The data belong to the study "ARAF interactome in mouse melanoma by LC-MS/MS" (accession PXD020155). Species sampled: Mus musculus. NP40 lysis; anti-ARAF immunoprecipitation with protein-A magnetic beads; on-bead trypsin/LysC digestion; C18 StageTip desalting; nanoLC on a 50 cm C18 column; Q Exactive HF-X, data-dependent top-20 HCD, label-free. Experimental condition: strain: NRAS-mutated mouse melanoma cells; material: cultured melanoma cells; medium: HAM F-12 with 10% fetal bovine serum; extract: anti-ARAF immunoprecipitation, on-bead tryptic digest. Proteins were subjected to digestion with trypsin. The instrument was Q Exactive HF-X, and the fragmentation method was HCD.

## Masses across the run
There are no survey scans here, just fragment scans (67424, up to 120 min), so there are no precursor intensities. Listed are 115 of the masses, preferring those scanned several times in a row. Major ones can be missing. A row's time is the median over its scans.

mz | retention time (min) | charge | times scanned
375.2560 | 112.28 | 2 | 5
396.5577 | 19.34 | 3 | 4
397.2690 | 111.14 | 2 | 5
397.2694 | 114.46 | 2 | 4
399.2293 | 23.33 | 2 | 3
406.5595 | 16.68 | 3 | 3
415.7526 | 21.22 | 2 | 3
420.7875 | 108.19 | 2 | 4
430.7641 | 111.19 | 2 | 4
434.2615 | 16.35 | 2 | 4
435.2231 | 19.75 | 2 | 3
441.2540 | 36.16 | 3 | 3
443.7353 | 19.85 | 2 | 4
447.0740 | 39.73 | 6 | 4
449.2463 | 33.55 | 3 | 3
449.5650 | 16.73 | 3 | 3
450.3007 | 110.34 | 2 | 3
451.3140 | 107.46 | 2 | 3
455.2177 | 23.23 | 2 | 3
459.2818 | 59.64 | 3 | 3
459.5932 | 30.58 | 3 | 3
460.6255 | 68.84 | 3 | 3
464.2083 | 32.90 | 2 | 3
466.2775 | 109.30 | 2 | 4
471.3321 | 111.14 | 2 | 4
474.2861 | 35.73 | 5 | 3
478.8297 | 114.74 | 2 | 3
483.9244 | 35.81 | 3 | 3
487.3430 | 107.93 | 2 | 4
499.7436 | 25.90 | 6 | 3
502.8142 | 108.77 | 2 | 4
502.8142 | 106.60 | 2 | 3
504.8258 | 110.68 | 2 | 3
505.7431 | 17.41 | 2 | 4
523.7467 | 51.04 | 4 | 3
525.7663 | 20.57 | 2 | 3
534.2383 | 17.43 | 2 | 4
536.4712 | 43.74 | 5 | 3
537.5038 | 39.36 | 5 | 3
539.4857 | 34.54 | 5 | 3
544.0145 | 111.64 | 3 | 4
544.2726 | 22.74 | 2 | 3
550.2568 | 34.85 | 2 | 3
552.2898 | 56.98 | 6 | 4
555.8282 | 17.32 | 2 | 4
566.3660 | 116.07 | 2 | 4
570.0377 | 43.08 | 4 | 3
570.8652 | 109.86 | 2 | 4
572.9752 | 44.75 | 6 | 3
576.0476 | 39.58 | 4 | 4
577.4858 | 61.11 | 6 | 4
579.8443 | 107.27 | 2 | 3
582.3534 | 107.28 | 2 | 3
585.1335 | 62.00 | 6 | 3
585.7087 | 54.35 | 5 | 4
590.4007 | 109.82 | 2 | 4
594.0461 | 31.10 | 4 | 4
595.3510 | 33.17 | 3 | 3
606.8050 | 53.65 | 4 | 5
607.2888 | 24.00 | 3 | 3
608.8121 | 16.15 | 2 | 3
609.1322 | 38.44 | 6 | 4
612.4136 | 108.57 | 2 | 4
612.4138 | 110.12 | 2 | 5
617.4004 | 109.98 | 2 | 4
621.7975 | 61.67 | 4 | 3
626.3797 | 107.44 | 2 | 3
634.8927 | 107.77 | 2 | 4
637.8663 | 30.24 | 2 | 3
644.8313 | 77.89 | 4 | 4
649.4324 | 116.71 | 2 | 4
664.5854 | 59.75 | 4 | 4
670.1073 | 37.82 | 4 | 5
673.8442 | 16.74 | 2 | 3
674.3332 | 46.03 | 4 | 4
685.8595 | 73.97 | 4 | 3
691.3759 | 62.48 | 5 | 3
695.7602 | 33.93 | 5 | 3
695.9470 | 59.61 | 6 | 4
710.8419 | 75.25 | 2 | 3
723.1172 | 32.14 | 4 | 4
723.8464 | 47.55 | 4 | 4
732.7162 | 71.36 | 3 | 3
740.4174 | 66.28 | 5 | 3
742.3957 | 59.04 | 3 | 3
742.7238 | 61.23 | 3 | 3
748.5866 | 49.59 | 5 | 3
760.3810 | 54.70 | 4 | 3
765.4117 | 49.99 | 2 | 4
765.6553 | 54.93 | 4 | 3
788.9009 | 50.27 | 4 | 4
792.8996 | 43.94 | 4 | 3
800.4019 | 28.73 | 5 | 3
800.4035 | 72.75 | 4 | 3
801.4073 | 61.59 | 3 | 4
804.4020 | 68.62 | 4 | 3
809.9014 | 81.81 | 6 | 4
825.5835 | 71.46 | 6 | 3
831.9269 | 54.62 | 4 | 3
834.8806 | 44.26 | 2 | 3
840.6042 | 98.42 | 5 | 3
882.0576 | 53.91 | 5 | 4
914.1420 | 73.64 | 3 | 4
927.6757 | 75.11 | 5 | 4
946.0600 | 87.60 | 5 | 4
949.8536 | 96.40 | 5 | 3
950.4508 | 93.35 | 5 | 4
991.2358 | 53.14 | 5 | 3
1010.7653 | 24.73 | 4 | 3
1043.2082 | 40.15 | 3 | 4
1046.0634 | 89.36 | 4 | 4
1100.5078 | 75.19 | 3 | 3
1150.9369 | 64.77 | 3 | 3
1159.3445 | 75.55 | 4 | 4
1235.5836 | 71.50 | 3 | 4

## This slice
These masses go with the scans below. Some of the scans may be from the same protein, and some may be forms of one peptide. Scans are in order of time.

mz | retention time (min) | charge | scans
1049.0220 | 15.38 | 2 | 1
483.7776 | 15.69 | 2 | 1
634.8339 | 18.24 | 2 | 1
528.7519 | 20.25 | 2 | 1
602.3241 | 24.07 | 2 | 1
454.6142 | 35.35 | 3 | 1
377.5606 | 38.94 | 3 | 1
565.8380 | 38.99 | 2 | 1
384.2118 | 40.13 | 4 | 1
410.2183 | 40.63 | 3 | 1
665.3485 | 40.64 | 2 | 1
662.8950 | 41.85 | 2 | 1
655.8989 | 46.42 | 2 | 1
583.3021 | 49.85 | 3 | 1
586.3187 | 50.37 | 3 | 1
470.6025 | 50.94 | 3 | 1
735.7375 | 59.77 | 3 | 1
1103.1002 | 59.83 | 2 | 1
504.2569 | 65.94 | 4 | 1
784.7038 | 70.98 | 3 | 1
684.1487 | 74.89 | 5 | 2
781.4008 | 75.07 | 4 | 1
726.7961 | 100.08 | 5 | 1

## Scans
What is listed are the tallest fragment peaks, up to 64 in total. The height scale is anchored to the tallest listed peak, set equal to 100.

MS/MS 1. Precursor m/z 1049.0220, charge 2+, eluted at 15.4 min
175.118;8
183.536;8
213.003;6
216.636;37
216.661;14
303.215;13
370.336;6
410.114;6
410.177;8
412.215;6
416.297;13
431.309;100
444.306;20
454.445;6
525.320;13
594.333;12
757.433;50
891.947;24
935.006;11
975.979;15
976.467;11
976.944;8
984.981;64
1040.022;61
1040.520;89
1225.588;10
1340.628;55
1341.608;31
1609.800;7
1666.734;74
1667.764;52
ID: unassigned

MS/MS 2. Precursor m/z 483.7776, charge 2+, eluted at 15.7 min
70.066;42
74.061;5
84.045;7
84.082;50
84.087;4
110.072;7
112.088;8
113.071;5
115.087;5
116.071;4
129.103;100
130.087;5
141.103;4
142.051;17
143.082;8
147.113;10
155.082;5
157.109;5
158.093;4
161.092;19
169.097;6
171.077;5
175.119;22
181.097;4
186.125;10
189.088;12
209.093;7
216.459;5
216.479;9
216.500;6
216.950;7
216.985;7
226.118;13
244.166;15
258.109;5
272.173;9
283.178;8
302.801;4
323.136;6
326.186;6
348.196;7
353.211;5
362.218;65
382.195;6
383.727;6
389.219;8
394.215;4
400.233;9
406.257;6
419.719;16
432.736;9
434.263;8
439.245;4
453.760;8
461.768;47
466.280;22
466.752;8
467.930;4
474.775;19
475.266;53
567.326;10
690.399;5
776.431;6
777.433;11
ID: KDRTPPPR
Probability correct: 0.99
Other candidates: none
From: Small ribosomal subunit protein eS26 (Rps26, P62855)
Peaks accounted for:
- P immonium, 70.07
- T immonium, 74.06
- K-17 immonium, 84.08
- R-17 immonium, 112.09
- y1-18, 157.11
- y1-17, 158.09
- y1, 175.12
- b2-18, 226.12
- y2, 272.17
- b6^2, 348.20
- y6-18^2, 353.21
- y6^2, 362.22
- b3, 400.23
- y4, 466.28
- precursor-18^2, 474.78
- precursor-17^2, 475.27
- y5, 567.33

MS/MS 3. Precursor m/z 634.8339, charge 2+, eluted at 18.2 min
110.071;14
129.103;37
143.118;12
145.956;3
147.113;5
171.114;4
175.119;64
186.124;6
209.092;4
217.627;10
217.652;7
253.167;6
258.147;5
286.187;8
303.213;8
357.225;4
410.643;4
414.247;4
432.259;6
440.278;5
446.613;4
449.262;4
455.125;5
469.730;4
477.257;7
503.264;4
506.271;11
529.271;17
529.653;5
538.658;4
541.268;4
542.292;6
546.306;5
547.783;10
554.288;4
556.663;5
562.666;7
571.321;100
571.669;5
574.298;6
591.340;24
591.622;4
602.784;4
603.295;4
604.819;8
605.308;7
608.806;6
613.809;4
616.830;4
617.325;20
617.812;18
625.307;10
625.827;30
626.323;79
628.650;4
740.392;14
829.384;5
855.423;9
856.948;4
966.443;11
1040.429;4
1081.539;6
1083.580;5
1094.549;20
ID: GISRDNWHKR
Probability correct: 0.99
Other candidates: none
From: Small ribosomal subunit protein eS8 (Rps8, P62242)
Peaks accounted for:
- H immonium, 110.07
- a2, 143.12
- b2, 171.11
- y1, 175.12
- b3, 258.15
- y2-17, 286.19
- y2, 303.21
- int. ISR, 357.23
- b4, 414.25
- y3, 440.28
- y7^2, 506.27
- b5, 529.27
- y8-17^2, 541.27
- b9^2, 547.78
- b6-18, 625.31
- precursor-18^2, 625.83
- precursor-17^2, 626.32
- y5, 740.39
- b7, 829.38
- y6, 855.42
- b8, 966.44
- y8-17, 1081.54
- b9, 1094.55

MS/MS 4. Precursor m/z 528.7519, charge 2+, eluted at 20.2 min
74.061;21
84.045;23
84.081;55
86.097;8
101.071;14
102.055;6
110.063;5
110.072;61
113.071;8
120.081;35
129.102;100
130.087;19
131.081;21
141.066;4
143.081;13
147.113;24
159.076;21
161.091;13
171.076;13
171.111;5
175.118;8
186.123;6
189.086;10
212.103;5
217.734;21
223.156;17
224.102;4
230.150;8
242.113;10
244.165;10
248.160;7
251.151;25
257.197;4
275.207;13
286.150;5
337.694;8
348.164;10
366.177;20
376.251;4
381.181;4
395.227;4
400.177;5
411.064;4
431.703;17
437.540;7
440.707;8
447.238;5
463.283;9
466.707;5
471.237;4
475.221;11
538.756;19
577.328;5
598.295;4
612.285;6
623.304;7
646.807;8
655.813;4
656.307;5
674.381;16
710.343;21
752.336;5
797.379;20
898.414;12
ID: ASTSSNNFTK
Probability correct: 0.99
Other candidates: none
From: Transcription initiation factor TFIID subunit 3 (Taf3, Q5HZG4)
Peaks accounted for:
- T immonium, 74.06
- K-17 immonium, 84.08
- F immonium, 120.08
- y1-18, 129.10
- y1-17, 130.09
- a2, 131.08
- b2-18, 141.07
- y1, 147.11
- b2, 159.08
- y2-18, 230.15
- b3-18, 242.11
- y2, 248.16
- y3, 395.23
- y8-18^2, 440.71
- y5, 623.30
- y6, 710.34
- y7, 797.38
- y8, 898.41

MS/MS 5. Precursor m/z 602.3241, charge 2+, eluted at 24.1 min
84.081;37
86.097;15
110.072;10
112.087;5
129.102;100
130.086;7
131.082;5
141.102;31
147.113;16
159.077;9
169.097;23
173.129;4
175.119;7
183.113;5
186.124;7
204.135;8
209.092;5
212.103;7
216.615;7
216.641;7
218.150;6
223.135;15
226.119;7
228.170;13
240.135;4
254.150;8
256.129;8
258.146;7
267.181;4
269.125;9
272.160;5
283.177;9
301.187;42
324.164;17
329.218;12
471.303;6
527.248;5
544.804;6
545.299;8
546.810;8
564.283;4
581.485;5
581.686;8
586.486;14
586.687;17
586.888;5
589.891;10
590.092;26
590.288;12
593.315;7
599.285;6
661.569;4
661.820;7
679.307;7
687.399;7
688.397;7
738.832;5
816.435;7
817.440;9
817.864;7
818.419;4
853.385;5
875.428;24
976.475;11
ID: VKTPVMNSEAK
Probability correct: 0.90
Other candidates: none
From: WD repeat-containing protein 43 (Wdr43, Q6ZQL4)
Peaks accounted for:
- K-17 immonium, 84.08
- y1-18, 129.10
- y1-17, 130.09
- y1, 147.11
- y2, 218.15
- b2, 228.17
- b3, 329.22
- precursor-18^2, 593.32
- y6, 679.31
- y8, 875.43
- y9, 976.48

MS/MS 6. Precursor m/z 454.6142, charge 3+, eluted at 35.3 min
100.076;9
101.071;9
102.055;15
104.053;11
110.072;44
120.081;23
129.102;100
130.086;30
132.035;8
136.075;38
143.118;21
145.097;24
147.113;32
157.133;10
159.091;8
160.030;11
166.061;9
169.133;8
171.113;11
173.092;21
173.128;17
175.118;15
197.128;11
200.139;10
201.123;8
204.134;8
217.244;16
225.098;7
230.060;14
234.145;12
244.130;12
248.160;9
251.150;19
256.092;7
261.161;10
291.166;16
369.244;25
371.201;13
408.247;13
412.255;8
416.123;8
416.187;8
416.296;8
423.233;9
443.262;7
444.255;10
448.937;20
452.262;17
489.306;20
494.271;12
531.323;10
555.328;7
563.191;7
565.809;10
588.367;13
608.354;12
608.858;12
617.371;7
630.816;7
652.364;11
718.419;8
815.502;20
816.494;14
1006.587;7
ID: KQVNIYRLVTK
Probability correct: 0.70
Other candidates: none
From: Chromodomain-helicase-DNA-binding protein 2 (Chd2, E9PZM4) (or a close relative), if the peptide is right
Peaks accounted for:
- Q immonium, 101.07
- b2-18^2, 120.08
- y1-18, 129.10
- y1-17, 130.09
- Y immonium, 136.08
- y1, 147.11
- y2, 248.16
- precursor-17^3, 448.94
- b4-18, 452.26
- b10^2, 608.35
- y10-17^2, 608.86
- y10^2, 617.37
- y8, 1006.59

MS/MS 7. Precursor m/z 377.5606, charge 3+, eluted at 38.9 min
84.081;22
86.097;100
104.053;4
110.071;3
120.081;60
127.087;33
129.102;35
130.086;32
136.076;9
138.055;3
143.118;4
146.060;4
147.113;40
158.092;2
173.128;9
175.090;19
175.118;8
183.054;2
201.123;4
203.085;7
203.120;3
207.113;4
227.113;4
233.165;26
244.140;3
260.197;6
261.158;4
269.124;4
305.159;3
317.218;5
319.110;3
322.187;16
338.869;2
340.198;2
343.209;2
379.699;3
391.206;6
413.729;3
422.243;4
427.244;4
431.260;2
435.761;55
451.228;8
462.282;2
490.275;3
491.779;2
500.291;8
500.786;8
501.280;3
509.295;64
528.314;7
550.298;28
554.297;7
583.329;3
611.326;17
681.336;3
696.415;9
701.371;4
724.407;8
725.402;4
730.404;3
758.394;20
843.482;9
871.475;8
ID: LFSRVPNGLK
Probability correct: 0.99
Other candidates: none
From: Cullin-3 (Cul3, Q9JLV5)
Peaks accounted for:
- K-17 immonium, 84.08
- L/I immonium, 86.10
- F immonium, 120.08
- y1-18, 129.10
- y1-17, 130.09
- y1, 147.11
- a2, 233.17
- b4-17^2, 244.14
- y2, 260.20
- b2, 261.16
- int. PNG, 269.12
- y3, 317.22
- int. SRV, 343.21
- int. FSR, 391.21
- y4, 431.26
- y8^2, 435.76
- int. FSRV, 490.28
- y9-18^2, 500.29
- y9-17^2, 500.79
- y9^2, 509.30
- y5, 528.31
- a8, 843.48
- b8, 871.48

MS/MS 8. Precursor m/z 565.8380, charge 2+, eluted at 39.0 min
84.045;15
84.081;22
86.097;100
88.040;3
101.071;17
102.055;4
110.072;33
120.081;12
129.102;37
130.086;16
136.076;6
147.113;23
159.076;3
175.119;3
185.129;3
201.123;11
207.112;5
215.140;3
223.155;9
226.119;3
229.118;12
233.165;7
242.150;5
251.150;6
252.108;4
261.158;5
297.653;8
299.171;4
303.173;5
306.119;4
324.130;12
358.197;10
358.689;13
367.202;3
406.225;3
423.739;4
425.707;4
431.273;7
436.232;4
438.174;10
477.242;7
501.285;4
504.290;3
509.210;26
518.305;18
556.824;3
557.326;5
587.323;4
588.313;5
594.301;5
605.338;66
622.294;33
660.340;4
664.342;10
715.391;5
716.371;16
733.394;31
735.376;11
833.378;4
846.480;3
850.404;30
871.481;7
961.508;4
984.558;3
The same neutral mass as scan 7, in a different charge state and at about the same time. Shared peaks include that scan's b2, b8 and y1.
ID: LFSRVPNGLK
Probability correct: 0.90
Other candidates: none
From: Cullin-3 (Cul3, Q9JLV5)
Peaks accounted for:
- K-17 immonium, 84.08
- L/I immonium, 86.10
- F immonium, 120.08
- y1-18, 129.10
- y1-17, 130.09
- y1, 147.11
- a2, 233.17
- b2, 261.16
- b4, 504.29
- precursor-18^2, 556.82
- precursor-17^2, 557.33
- b8, 871.48
- b9, 984.56

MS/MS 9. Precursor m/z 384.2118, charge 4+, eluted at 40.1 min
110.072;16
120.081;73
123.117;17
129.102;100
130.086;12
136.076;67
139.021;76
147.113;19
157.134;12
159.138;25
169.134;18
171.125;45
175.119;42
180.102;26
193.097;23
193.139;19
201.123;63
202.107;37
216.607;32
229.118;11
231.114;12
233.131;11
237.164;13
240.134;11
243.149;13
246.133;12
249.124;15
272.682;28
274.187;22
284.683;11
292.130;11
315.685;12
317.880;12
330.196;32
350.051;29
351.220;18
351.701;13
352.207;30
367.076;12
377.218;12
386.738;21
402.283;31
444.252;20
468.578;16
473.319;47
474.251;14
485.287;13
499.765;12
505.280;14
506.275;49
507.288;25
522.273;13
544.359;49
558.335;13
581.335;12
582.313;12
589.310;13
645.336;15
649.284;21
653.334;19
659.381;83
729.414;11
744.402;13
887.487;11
ID: IKEFEDIDAAKVR
Probability correct: 0.99
Other candidates: none
From: Transcription initiation factor TFIID subunit 3 (Taf3, Q5HZG4)
Peaks accounted for:
- F immonium, 120.08
- y1, 175.12
- y4^2, 237.16
- y5^2, 272.68
- y2, 274.19
- y6^2, 330.20
- y7^2, 386.74
- y3, 402.28
- y8^2, 444.25
- y4, 473.32
- y12^3, 474.25
- y9-18^2, 499.77
- y5, 544.36
- y10^2, 582.31
- y6, 659.38
- y8, 887.49

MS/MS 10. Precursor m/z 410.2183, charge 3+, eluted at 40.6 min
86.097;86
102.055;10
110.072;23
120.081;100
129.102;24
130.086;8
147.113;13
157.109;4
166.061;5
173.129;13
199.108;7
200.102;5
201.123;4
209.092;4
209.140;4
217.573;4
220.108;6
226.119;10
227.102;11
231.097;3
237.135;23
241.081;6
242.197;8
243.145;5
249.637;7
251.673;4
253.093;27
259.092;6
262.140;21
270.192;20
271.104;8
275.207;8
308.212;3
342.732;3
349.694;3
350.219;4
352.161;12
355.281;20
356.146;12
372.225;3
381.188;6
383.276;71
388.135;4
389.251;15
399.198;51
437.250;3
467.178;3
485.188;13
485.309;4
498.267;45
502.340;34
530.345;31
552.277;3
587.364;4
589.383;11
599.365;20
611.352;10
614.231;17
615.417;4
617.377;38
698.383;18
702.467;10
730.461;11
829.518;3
ID: PEEEEILNKK
Probability correct: 0.99
Other candidates: none
From: Small ribosomal subunit protein eS8 (Rps8, P62242)
Peaks accounted for:
- L/I immonium, 86.10
- E immonium, 102.06
- y1-18, 129.10
- y1-17, 130.09
- y1, 147.11
- a2, 199.11
- b2-18, 209.09
- b2, 227.10
- y4^2, 251.67
- y2, 275.21
- y5^2, 308.21
- b3, 356.15
- y3-17, 372.23
- int. EEE, 388.14
- y3, 389.25
- y7^2, 437.25
- b4-18, 467.18
- b4, 485.19
- y4-17, 485.31
- y4, 502.34
- b5, 614.23
- y5, 615.42

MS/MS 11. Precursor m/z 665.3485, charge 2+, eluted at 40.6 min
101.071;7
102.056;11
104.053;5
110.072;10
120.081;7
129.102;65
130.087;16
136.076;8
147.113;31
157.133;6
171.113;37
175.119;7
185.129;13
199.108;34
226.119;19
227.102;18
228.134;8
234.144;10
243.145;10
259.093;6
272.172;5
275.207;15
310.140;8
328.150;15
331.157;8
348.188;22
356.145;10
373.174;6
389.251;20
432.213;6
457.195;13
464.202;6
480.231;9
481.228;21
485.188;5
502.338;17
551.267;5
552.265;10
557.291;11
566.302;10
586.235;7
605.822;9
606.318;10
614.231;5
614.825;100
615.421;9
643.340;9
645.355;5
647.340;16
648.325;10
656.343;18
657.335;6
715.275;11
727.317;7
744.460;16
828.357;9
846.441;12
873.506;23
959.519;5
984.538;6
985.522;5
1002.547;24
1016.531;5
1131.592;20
Relative to scan 10, this peptide measures about 101.05 Da heavier. Recurring here: scan 10's y1, y2, y3, y4 and y5. Shifted by that mass: scan 10's b2 to 328.15 (b3 here), b3 to 457.20 (b4 here), b4 to 586.24 (b5 here), b5 to 715.28 (b6 here).
ID: TPEEEEILNKK
Probability correct: 0.99
Other candidates: none
From: Small ribosomal subunit protein eS8 (Rps8, P62242)
Peaks accounted for:
- E immonium, 102.06
- y1-18, 129.10
- y1-17, 130.09
- y1, 147.11
- a2, 171.11
- b2, 199.11
- int. PE, 227.10
- int. LN, 228.13
- int. NK, 243.15
- int. EE, 259.09
- y2, 275.21
- b3-18, 310.14
- b3, 328.15
- int. PEE, 356.15
- y3, 389.25
- b4, 457.20
- int. PEEE, 485.19
- y4, 502.34
- y9-18^2, 557.29
- y9^2, 566.30
- b5, 586.24
- y10-18^2, 605.82
- y10-17^2, 606.32
- int. PEEEE, 614.23
- y10^2, 614.83
- y5, 615.42
- precursor-18^2, 656.34
- b6, 715.28
- int. PEEEEI, 727.32
- y6, 744.46
- b7, 828.36
- y7, 873.51
- y8-18, 984.54
- y8-17, 985.52
- y8, 1002.55
- y9, 1131.59

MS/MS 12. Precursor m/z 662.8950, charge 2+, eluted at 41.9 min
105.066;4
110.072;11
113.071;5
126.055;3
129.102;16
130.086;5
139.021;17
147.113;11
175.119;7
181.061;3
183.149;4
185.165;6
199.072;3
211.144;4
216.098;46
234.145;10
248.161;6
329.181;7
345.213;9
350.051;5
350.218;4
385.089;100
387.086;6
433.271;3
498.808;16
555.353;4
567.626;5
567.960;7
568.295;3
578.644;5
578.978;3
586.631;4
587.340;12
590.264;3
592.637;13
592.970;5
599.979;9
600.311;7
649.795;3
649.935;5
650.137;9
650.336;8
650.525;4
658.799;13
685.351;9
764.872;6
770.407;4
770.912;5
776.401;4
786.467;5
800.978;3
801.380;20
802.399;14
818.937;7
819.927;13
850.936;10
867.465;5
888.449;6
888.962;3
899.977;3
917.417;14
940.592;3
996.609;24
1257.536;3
ID: SQLPIAKPLETK
Probability correct: 0.99
Other candidates: none
From: Transcription initiation factor TFIID subunit 3 (Taf3, Q5HZG4)
Peaks accounted for:
- y1-18, 129.10
- y1-17, 130.09
- y1, 147.11
- b2-17, 199.07
- b2, 216.10
- y2, 248.16
- b3, 329.18
- y9^2, 498.81
- y10^2, 555.35
- y5, 587.34
- y7, 786.47
- y9, 996.61

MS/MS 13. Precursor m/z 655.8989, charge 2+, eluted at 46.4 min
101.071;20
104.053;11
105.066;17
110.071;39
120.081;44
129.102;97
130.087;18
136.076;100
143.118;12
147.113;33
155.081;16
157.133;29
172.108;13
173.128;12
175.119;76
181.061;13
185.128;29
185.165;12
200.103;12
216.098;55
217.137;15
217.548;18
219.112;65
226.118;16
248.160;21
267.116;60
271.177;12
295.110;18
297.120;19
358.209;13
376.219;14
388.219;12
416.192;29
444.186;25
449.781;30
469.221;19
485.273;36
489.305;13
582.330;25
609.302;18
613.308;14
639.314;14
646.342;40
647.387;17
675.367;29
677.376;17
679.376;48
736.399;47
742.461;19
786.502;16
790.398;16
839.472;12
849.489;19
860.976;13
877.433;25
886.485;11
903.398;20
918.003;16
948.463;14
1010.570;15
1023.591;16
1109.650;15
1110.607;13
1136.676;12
ID: AIVERAAQLAIR
Probability correct: 0.99
Other candidates: none
From: Large ribosomal subunit protein eL32 (Rpl32, P62911) (or a close relative)
Peaks accounted for:
- Q immonium, 101.07
- a2, 157.13
- y1, 175.12
- b2, 185.13
- y2-17, 271.18
- y8^2, 449.78
- precursor-17^2, 647.39
- y7, 742.46
- b8, 839.47
- y9-17, 1010.57
- b10, 1023.59
- y10-17, 1109.65
- b11, 1136.68

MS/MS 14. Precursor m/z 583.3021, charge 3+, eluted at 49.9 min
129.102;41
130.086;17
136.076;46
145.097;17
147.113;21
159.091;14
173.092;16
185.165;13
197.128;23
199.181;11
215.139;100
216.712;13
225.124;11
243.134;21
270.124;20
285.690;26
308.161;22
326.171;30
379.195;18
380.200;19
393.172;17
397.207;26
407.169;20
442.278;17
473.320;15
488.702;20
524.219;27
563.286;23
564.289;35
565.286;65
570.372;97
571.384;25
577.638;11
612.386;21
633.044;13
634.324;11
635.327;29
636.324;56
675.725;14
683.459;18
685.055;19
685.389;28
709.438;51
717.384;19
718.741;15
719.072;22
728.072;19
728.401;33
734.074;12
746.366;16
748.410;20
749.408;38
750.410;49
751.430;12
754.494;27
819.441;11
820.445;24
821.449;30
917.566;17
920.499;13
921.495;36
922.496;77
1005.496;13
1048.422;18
ID: QWYESHYALPLGRK
Probability correct: 0.99
Other candidates: none
From: Small ribosomal subunit protein eS8 (Rps8, P62242)
Peaks accounted for:
- y1-18, 129.10
- y1-17, 130.09
- Y immonium, 136.08
- y1, 147.11
- W immonium, 159.09
- y5^2, 285.69
- b6-18^2, 407.17
- y4, 473.32
- b7-18^2, 488.70
- b8-18^2, 524.22
- y5, 570.37
- y6, 683.46
- y12^2, 717.38
- y7, 754.49
- y8, 917.57
- b8-17, 1048.42

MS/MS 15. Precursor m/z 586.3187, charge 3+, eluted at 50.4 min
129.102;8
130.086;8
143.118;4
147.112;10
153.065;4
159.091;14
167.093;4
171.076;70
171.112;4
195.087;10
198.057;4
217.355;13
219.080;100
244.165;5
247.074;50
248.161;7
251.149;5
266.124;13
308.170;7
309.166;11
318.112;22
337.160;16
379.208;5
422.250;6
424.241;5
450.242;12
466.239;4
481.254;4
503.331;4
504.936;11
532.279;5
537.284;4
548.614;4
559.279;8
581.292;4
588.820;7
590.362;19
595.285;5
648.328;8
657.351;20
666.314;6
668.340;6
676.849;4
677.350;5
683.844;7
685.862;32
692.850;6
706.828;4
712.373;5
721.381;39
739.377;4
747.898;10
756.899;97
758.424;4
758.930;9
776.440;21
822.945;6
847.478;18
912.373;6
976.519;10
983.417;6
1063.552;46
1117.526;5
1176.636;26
ID: not identified

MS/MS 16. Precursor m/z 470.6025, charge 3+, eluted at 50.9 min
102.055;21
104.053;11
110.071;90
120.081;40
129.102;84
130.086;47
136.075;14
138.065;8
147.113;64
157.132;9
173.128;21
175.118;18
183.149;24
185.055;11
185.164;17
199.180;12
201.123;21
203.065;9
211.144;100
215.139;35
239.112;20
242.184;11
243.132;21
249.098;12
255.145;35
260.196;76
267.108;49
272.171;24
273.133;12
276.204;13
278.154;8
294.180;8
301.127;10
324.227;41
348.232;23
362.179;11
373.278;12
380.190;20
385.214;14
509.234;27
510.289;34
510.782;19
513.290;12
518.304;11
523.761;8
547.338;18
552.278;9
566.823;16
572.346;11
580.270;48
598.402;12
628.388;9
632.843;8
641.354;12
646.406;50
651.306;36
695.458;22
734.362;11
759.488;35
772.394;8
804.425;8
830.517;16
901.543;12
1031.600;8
ID: HEIEAAIVRIMK
Probability correct: 0.99
Other candidates: none
From: Cullin-3 (Cul3, Q9JLV5)
Peaks accounted for:
- E immonium, 102.06
- M immonium, 104.05
- H immonium, 110.07
- y1-18, 129.10
- y1-17, 130.09
- y1, 147.11
- int. EI-28, 215.14
- a2, 239.11
- int. EI, 243.13
- b2-18, 249.10
- b2, 267.11
- y2, 278.15
- b3-18, 362.18
- b3, 380.19
- b4, 509.23
- b9^2, 510.29
- y4, 547.34
- a5, 552.28
- b10^2, 566.82
- y10^2, 572.35
- b5, 580.27
- y5, 646.41
- b6, 651.31
- y6, 759.49
- y7, 830.52

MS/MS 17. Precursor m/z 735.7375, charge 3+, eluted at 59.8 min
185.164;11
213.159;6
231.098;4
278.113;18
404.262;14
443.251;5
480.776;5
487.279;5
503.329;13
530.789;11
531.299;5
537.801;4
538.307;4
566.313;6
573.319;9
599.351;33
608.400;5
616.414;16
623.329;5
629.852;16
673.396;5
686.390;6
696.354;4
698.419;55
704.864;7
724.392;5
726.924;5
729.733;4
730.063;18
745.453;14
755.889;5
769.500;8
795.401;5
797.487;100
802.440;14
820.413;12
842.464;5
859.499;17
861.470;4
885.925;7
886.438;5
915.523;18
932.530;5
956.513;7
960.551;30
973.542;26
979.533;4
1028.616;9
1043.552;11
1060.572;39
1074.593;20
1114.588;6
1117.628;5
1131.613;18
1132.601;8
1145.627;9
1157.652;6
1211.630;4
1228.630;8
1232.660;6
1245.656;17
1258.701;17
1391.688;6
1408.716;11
ID: TRIIDVVYNASNNELVRTK
Probability correct: 0.98
Other candidates: none
From: Small ribosomal subunit protein eS8 (Rps8, P62242)
Peaks accounted for:
- int. YN, 278.11
- y3, 404.26
- b8^2, 480.78
- y8^2, 487.28
- y4, 503.33
- y9^2, 530.79
- b9^2, 537.80
- b9^2 13C, 538.31
- y10^2, 566.31
- b10^2, 573.32
- b5, 599.35
- y5, 616.41
- y11^2, 623.33
- y12-17^2, 696.35
- b6, 698.42
- y12^2, 704.86
- precursor-18^3, 729.73
- precursor-17^3, 730.06
- y6, 745.45
- b14^2, 795.40
- b7, 797.49
- y7-17, 842.46
- y7, 859.50
- y8-17, 956.51
- b8, 960.55
- y8, 973.54
- b17^2, 979.53
- y9-17, 1043.55
- y9, 1060.57
- b9, 1074.59
- y10-17, 1114.59
- y10, 1131.61
- b10, 1145.63
- y11-17, 1228.63
- b11, 1232.66
- y11, 1245.66
- y12-17, 1391.69
- y12, 1408.72
Likely co-fragmented peptide: VLTELLEQERLK (2+), giving b2 213.16, b4 443.25, y5 673.40, y6 802.44, y7 915.52, y8 1028.62, y9 1157.65, y10 1258.70

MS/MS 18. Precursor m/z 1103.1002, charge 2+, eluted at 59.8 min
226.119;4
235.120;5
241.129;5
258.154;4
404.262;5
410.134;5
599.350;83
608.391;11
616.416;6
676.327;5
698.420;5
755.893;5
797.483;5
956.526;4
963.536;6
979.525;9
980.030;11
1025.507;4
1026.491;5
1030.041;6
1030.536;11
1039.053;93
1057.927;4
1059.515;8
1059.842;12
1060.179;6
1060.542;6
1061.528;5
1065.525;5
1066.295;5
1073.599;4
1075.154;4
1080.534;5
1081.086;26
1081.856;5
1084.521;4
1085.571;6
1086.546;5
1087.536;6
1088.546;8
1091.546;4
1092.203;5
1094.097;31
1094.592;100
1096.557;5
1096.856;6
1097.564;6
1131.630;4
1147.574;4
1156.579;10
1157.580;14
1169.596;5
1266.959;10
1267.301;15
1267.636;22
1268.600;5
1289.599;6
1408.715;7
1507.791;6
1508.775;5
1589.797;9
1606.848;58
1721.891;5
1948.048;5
Same neutral mass as scan 17, at another charge and at about the same time. Shared peaks include that scan's b5, b6, b7, b17^2, y3, y5, y10 and y12.
ID: TRIIDVVYNASNNELVRTK
Probability correct: 0.99
Other candidates: none
From: Small ribosomal subunit protein eS8 (Rps8, P62242)
Peaks accounted for:
- b2-17, 241.13
- b2, 258.15
- y3, 404.26
- b5, 599.35
- y5, 616.42
- b6, 698.42
- b7, 797.48
- y8-17, 956.53
- b17^2, 979.53
- b17^2 13C, 980.03
- b18^2, 1030.04
- b18^2 13C, 1030.54
- precursor-18^2, 1094.10
- precursor-17^2, 1094.59
- y10, 1131.63
- y12, 1408.72
- y13, 1507.79
- b14, 1589.80
- y14, 1606.85
- y15, 1721.89
- y17, 1948.05

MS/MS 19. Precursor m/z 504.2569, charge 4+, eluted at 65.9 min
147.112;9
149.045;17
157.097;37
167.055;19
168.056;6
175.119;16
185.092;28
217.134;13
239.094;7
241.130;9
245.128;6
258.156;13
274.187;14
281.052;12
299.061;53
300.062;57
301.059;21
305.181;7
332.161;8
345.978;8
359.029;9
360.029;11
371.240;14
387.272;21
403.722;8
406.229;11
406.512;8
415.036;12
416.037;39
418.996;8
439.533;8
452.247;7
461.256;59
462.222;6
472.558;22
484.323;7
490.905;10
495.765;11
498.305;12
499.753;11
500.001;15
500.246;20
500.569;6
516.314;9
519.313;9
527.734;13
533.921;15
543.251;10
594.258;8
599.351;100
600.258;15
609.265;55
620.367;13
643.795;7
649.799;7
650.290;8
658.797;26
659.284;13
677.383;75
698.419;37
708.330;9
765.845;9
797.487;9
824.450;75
Compared with scan 18, the neutral mass is about 191.19 Da lighter. Recurring here: scan 18's b2, b5, b6 and b7.
ID: TRIIDVVYNASNNELVR, carrying a calcium ion in place of two protons (+37.947 Da) at an undetermined site
Probability correct: 0.90
Other candidates: none
From: Small ribosomal subunit protein eS8 (Rps8, P62242)
Peaks accounted for:
- y1, 175.12
- b2-17, 241.13
- b2, 258.16
- y2, 274.19
- b3, 371.24
- y3, 387.27
- b4, 484.32
- int. RIID, 498.31
- precursor-18^4, 499.75
- precursor-17^4, 500.00
- y9^2, 527.73
- b5, 599.35
- y10-18^2, 600.26
- y10^2, 609.27
- y11-18^2, 649.80
- y5-18, 650.29
- y11^2, 658.80
- b6, 698.42
- y12^2, 708.33
- y13^2, 765.85
- b7, 797.49

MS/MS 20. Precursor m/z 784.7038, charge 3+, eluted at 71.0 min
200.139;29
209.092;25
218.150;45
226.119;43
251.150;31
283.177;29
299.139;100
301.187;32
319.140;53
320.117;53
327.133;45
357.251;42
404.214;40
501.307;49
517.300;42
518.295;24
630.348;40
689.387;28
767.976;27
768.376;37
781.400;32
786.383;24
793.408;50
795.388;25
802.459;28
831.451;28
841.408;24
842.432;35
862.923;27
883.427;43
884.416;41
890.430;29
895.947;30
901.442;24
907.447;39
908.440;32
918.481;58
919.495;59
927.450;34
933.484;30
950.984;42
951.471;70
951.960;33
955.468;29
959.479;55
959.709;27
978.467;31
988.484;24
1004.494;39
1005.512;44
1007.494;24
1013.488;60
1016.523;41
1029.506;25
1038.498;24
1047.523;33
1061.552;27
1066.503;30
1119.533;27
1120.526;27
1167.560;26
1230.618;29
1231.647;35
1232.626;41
ID: YYATEFDWNTQMISVREAK
Probability correct: 0.80
Other candidates: none
From: Poly(A) RNA polymerase GLD2 (Tent2, Q91YI6), if the peptide is right
Peaks accounted for:
- y2-18, 200.14
- y2, 218.15
- a2, 299.14
- b2, 327.13
- y6, 689.39
- y14^2, 862.92
- y15^2, 927.45
- y17^2, 1013.49
Likely co-fragmented peptide: NGFIQSLKDDPSQSTNVLGEAK (3+), giving b3 319.14, y4 404.21, y5 517.30, y8 831.45, y9 918.48

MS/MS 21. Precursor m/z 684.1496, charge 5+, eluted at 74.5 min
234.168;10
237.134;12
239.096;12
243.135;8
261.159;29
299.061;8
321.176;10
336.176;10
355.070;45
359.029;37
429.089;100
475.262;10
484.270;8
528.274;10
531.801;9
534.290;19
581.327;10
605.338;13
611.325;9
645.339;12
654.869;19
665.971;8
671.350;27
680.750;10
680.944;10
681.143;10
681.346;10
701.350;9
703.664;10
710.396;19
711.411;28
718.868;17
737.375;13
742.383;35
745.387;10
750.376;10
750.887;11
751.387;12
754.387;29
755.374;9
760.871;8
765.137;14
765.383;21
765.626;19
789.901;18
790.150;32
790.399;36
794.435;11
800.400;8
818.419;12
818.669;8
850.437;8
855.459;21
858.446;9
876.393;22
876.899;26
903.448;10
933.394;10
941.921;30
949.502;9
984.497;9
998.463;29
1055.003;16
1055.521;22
ID: FLVHNVKELEVLLM[+15.9949]CNKS[-18.0106]YCAEIAHNVSSK
Probability correct: 0.75
Other candidates: none
From: Large ribosomal subunit protein eL32 (Rpl32, P62911), if the peptide is right
Peaks accounted for:
- b2, 261.16
- y3, 321.18
- y6^2, 336.18
- b8-18^2, 475.26
- b8^2, 484.27
- y10^2, 528.27
- b9-18^2, 531.80
- y5, 534.29
- b10^2, 605.34
- b5, 611.33
- b11^2, 654.87
- y18^3, 665.97
- y6, 671.35
- precursor-17^5, 680.75
- y19^3, 703.66
- b6, 710.40
- b12^2, 711.41
- y7, 742.38
- y8, 855.46
- y17-17^2, 933.39
- y17^2, 941.92
- y9, 984.50
- y18^2, 998.46
- y19^2, 1055.00

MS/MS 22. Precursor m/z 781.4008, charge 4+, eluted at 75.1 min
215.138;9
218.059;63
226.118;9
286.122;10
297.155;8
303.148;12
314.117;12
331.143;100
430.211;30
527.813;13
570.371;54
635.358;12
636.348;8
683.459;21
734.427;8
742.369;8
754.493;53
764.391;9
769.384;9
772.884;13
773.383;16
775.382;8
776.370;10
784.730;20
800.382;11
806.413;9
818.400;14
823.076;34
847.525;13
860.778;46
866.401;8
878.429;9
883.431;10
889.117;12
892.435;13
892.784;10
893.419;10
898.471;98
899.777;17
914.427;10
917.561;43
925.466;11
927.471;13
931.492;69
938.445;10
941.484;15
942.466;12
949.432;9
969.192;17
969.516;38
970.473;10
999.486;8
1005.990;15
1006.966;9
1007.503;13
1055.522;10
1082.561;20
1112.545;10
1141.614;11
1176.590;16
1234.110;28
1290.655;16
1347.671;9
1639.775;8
Relative to scan 14, this peptide measures about 1374.69 Da heavier. The peaks in common include scan 14's y5, y6, y7 and y8.
ID: NCIVLIDSTPYRQWYESHYALPLGRK
Probability correct: 0.90
Other candidates: none
From: Small ribosomal subunit protein eS8 (Rps8, P62242)
Peaks accounted for:
- b2, 218.06
- a3, 303.15
- b3-17, 314.12
- b3, 331.14
- b4, 430.21
- y9^2, 527.81
- y5, 570.37
- y6, 683.46
- y7, 754.49
- y19^3, 784.73
- y20^3, 823.08
- y21^3, 860.78
- y22^3, 898.47
- y8, 917.56
- y23^3, 931.49
- b9-18, 941.48
- b9-17, 942.47
- y24^3, 969.19
- y17^2, 1082.56
- y19^2, 1176.59
- y20^2, 1234.11
- y21^2, 1290.66

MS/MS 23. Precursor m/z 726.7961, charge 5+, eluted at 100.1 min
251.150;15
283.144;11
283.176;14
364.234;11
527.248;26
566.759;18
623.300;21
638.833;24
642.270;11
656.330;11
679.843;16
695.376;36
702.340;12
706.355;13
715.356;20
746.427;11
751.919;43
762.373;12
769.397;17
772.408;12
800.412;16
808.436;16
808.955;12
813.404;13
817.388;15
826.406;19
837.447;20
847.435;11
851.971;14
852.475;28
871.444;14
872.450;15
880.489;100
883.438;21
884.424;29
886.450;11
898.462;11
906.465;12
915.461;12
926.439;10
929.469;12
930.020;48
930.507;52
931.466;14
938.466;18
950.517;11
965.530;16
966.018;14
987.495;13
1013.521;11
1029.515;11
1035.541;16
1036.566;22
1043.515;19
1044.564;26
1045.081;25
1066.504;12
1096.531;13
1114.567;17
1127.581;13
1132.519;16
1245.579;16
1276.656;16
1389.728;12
ID: SEVTGTKDQADLLALGTAVGSILLYSTVRGELHSK
Probability correct: 0.90
Other candidates: none
From: WD repeat-containing protein 43 (Wdr43, Q6ZQL4)
Peaks accounted for:
- int. LH, 251.15
- b11^2, 566.76
- b12^2, 623.30
- y11^2, 638.83
- b13^2, 679.84
- y12^2, 695.38
- b14-18^2, 706.36
- b14^2, 715.36
- y13^2, 751.92
- b16^2, 800.41
- y7-18, 808.44
- y15^2, 851.97
- y15^2 13C, 852.48
- y16^2, 880.49
- b18^2, 886.45
- y17^2, 930.02
- y18^2, 965.53
- y20^2, 1044.56
- b11, 1132.52
- b12, 1245.58
- y11, 1276.66
- y12, 1389.73

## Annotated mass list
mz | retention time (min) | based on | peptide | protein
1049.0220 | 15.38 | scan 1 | unassigned | -
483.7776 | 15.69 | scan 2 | KDRTPPPR | Rps26
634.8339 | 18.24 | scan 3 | GISRDNWHKR | Rps8
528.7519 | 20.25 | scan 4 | ASTSSNNFTK | Taf3
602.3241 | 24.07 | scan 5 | VKTPVMNSEAK | Wdr43
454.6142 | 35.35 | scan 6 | KQVNIYRLVTK (uncertain) | Chd2 (or a close relative), if the peptide is right
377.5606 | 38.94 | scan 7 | LFSRVPNGLK | Cul3
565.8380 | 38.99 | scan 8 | LFSRVPNGLK | Cul3
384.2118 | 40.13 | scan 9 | IKEFEDIDAAKVR | Taf3
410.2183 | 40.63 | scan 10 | PEEEEILNKK | Rps8
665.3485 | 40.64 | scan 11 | TPEEEEILNKK | Rps8
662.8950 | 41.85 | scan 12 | SQLPIAKPLETK | Taf3
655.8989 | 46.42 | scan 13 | AIVERAAQLAIR | Rpl32 (or a close relative)
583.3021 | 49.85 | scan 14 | QWYESHYALPLGRK | Rps8
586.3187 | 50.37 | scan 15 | unassigned | -
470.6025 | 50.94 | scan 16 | HEIEAAIVRIMK | Cul3
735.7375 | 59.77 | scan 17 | TRIIDVVYNASNNELVRTK | Rps8
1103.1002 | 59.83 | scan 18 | TRIIDVVYNASNNELVRTK | Rps8
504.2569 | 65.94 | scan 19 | TRIIDVVYNASNNELVR, carrying a calcium ion in place of two protons (+37.947 Da) at an undetermined site | Rps8
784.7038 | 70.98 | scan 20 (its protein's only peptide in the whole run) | YYATEFDWNTQMISVREAK (uncertain) | Tent2, if the peptide is right (rests on one peptide)
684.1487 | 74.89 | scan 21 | FLVHNVKELEVLLM[+15.9949]CNKS[-18.0106]YCAEIAHNVSSK (uncertain) | Rpl32, if the peptide is right
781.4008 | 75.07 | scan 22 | NCIVLIDSTPYRQWYESHYALPLGRK | Rps8
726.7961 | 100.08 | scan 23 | SEVTGTKDQADLLALGTAVGSILLYSTVRGELHSK | Wdr43

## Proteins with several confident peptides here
- Scans 3, 10, 11, 14, 17, 18, 19 and 22: 7 peptides of Small ribosomal subunit protein eS8 (Rps8, P62242). These scans cover residues 2-11, 76-94, 99-124 and 130-140 of its 208 residues.
- Scans 4, 9 and 12: 3 peptides of Transcription initiation factor TFIID subunit 3 (Taf3, Q5HZG4). These scans cover residues 255-266, 437-446 and 593-605 of its 932 residues.
- Scans 5 and 23: 2 peptides of WD repeat-containing protein 43 (Wdr43, Q6ZQL4). These scans cover residues 85-119 and 391-401 of its 677 residues.
- Scans 7, 8 and 16: 2 peptides of Cullin-3 (Cul3, Q9JLV5). These scans cover residues 302-311 and 701-712 of its 768 residues.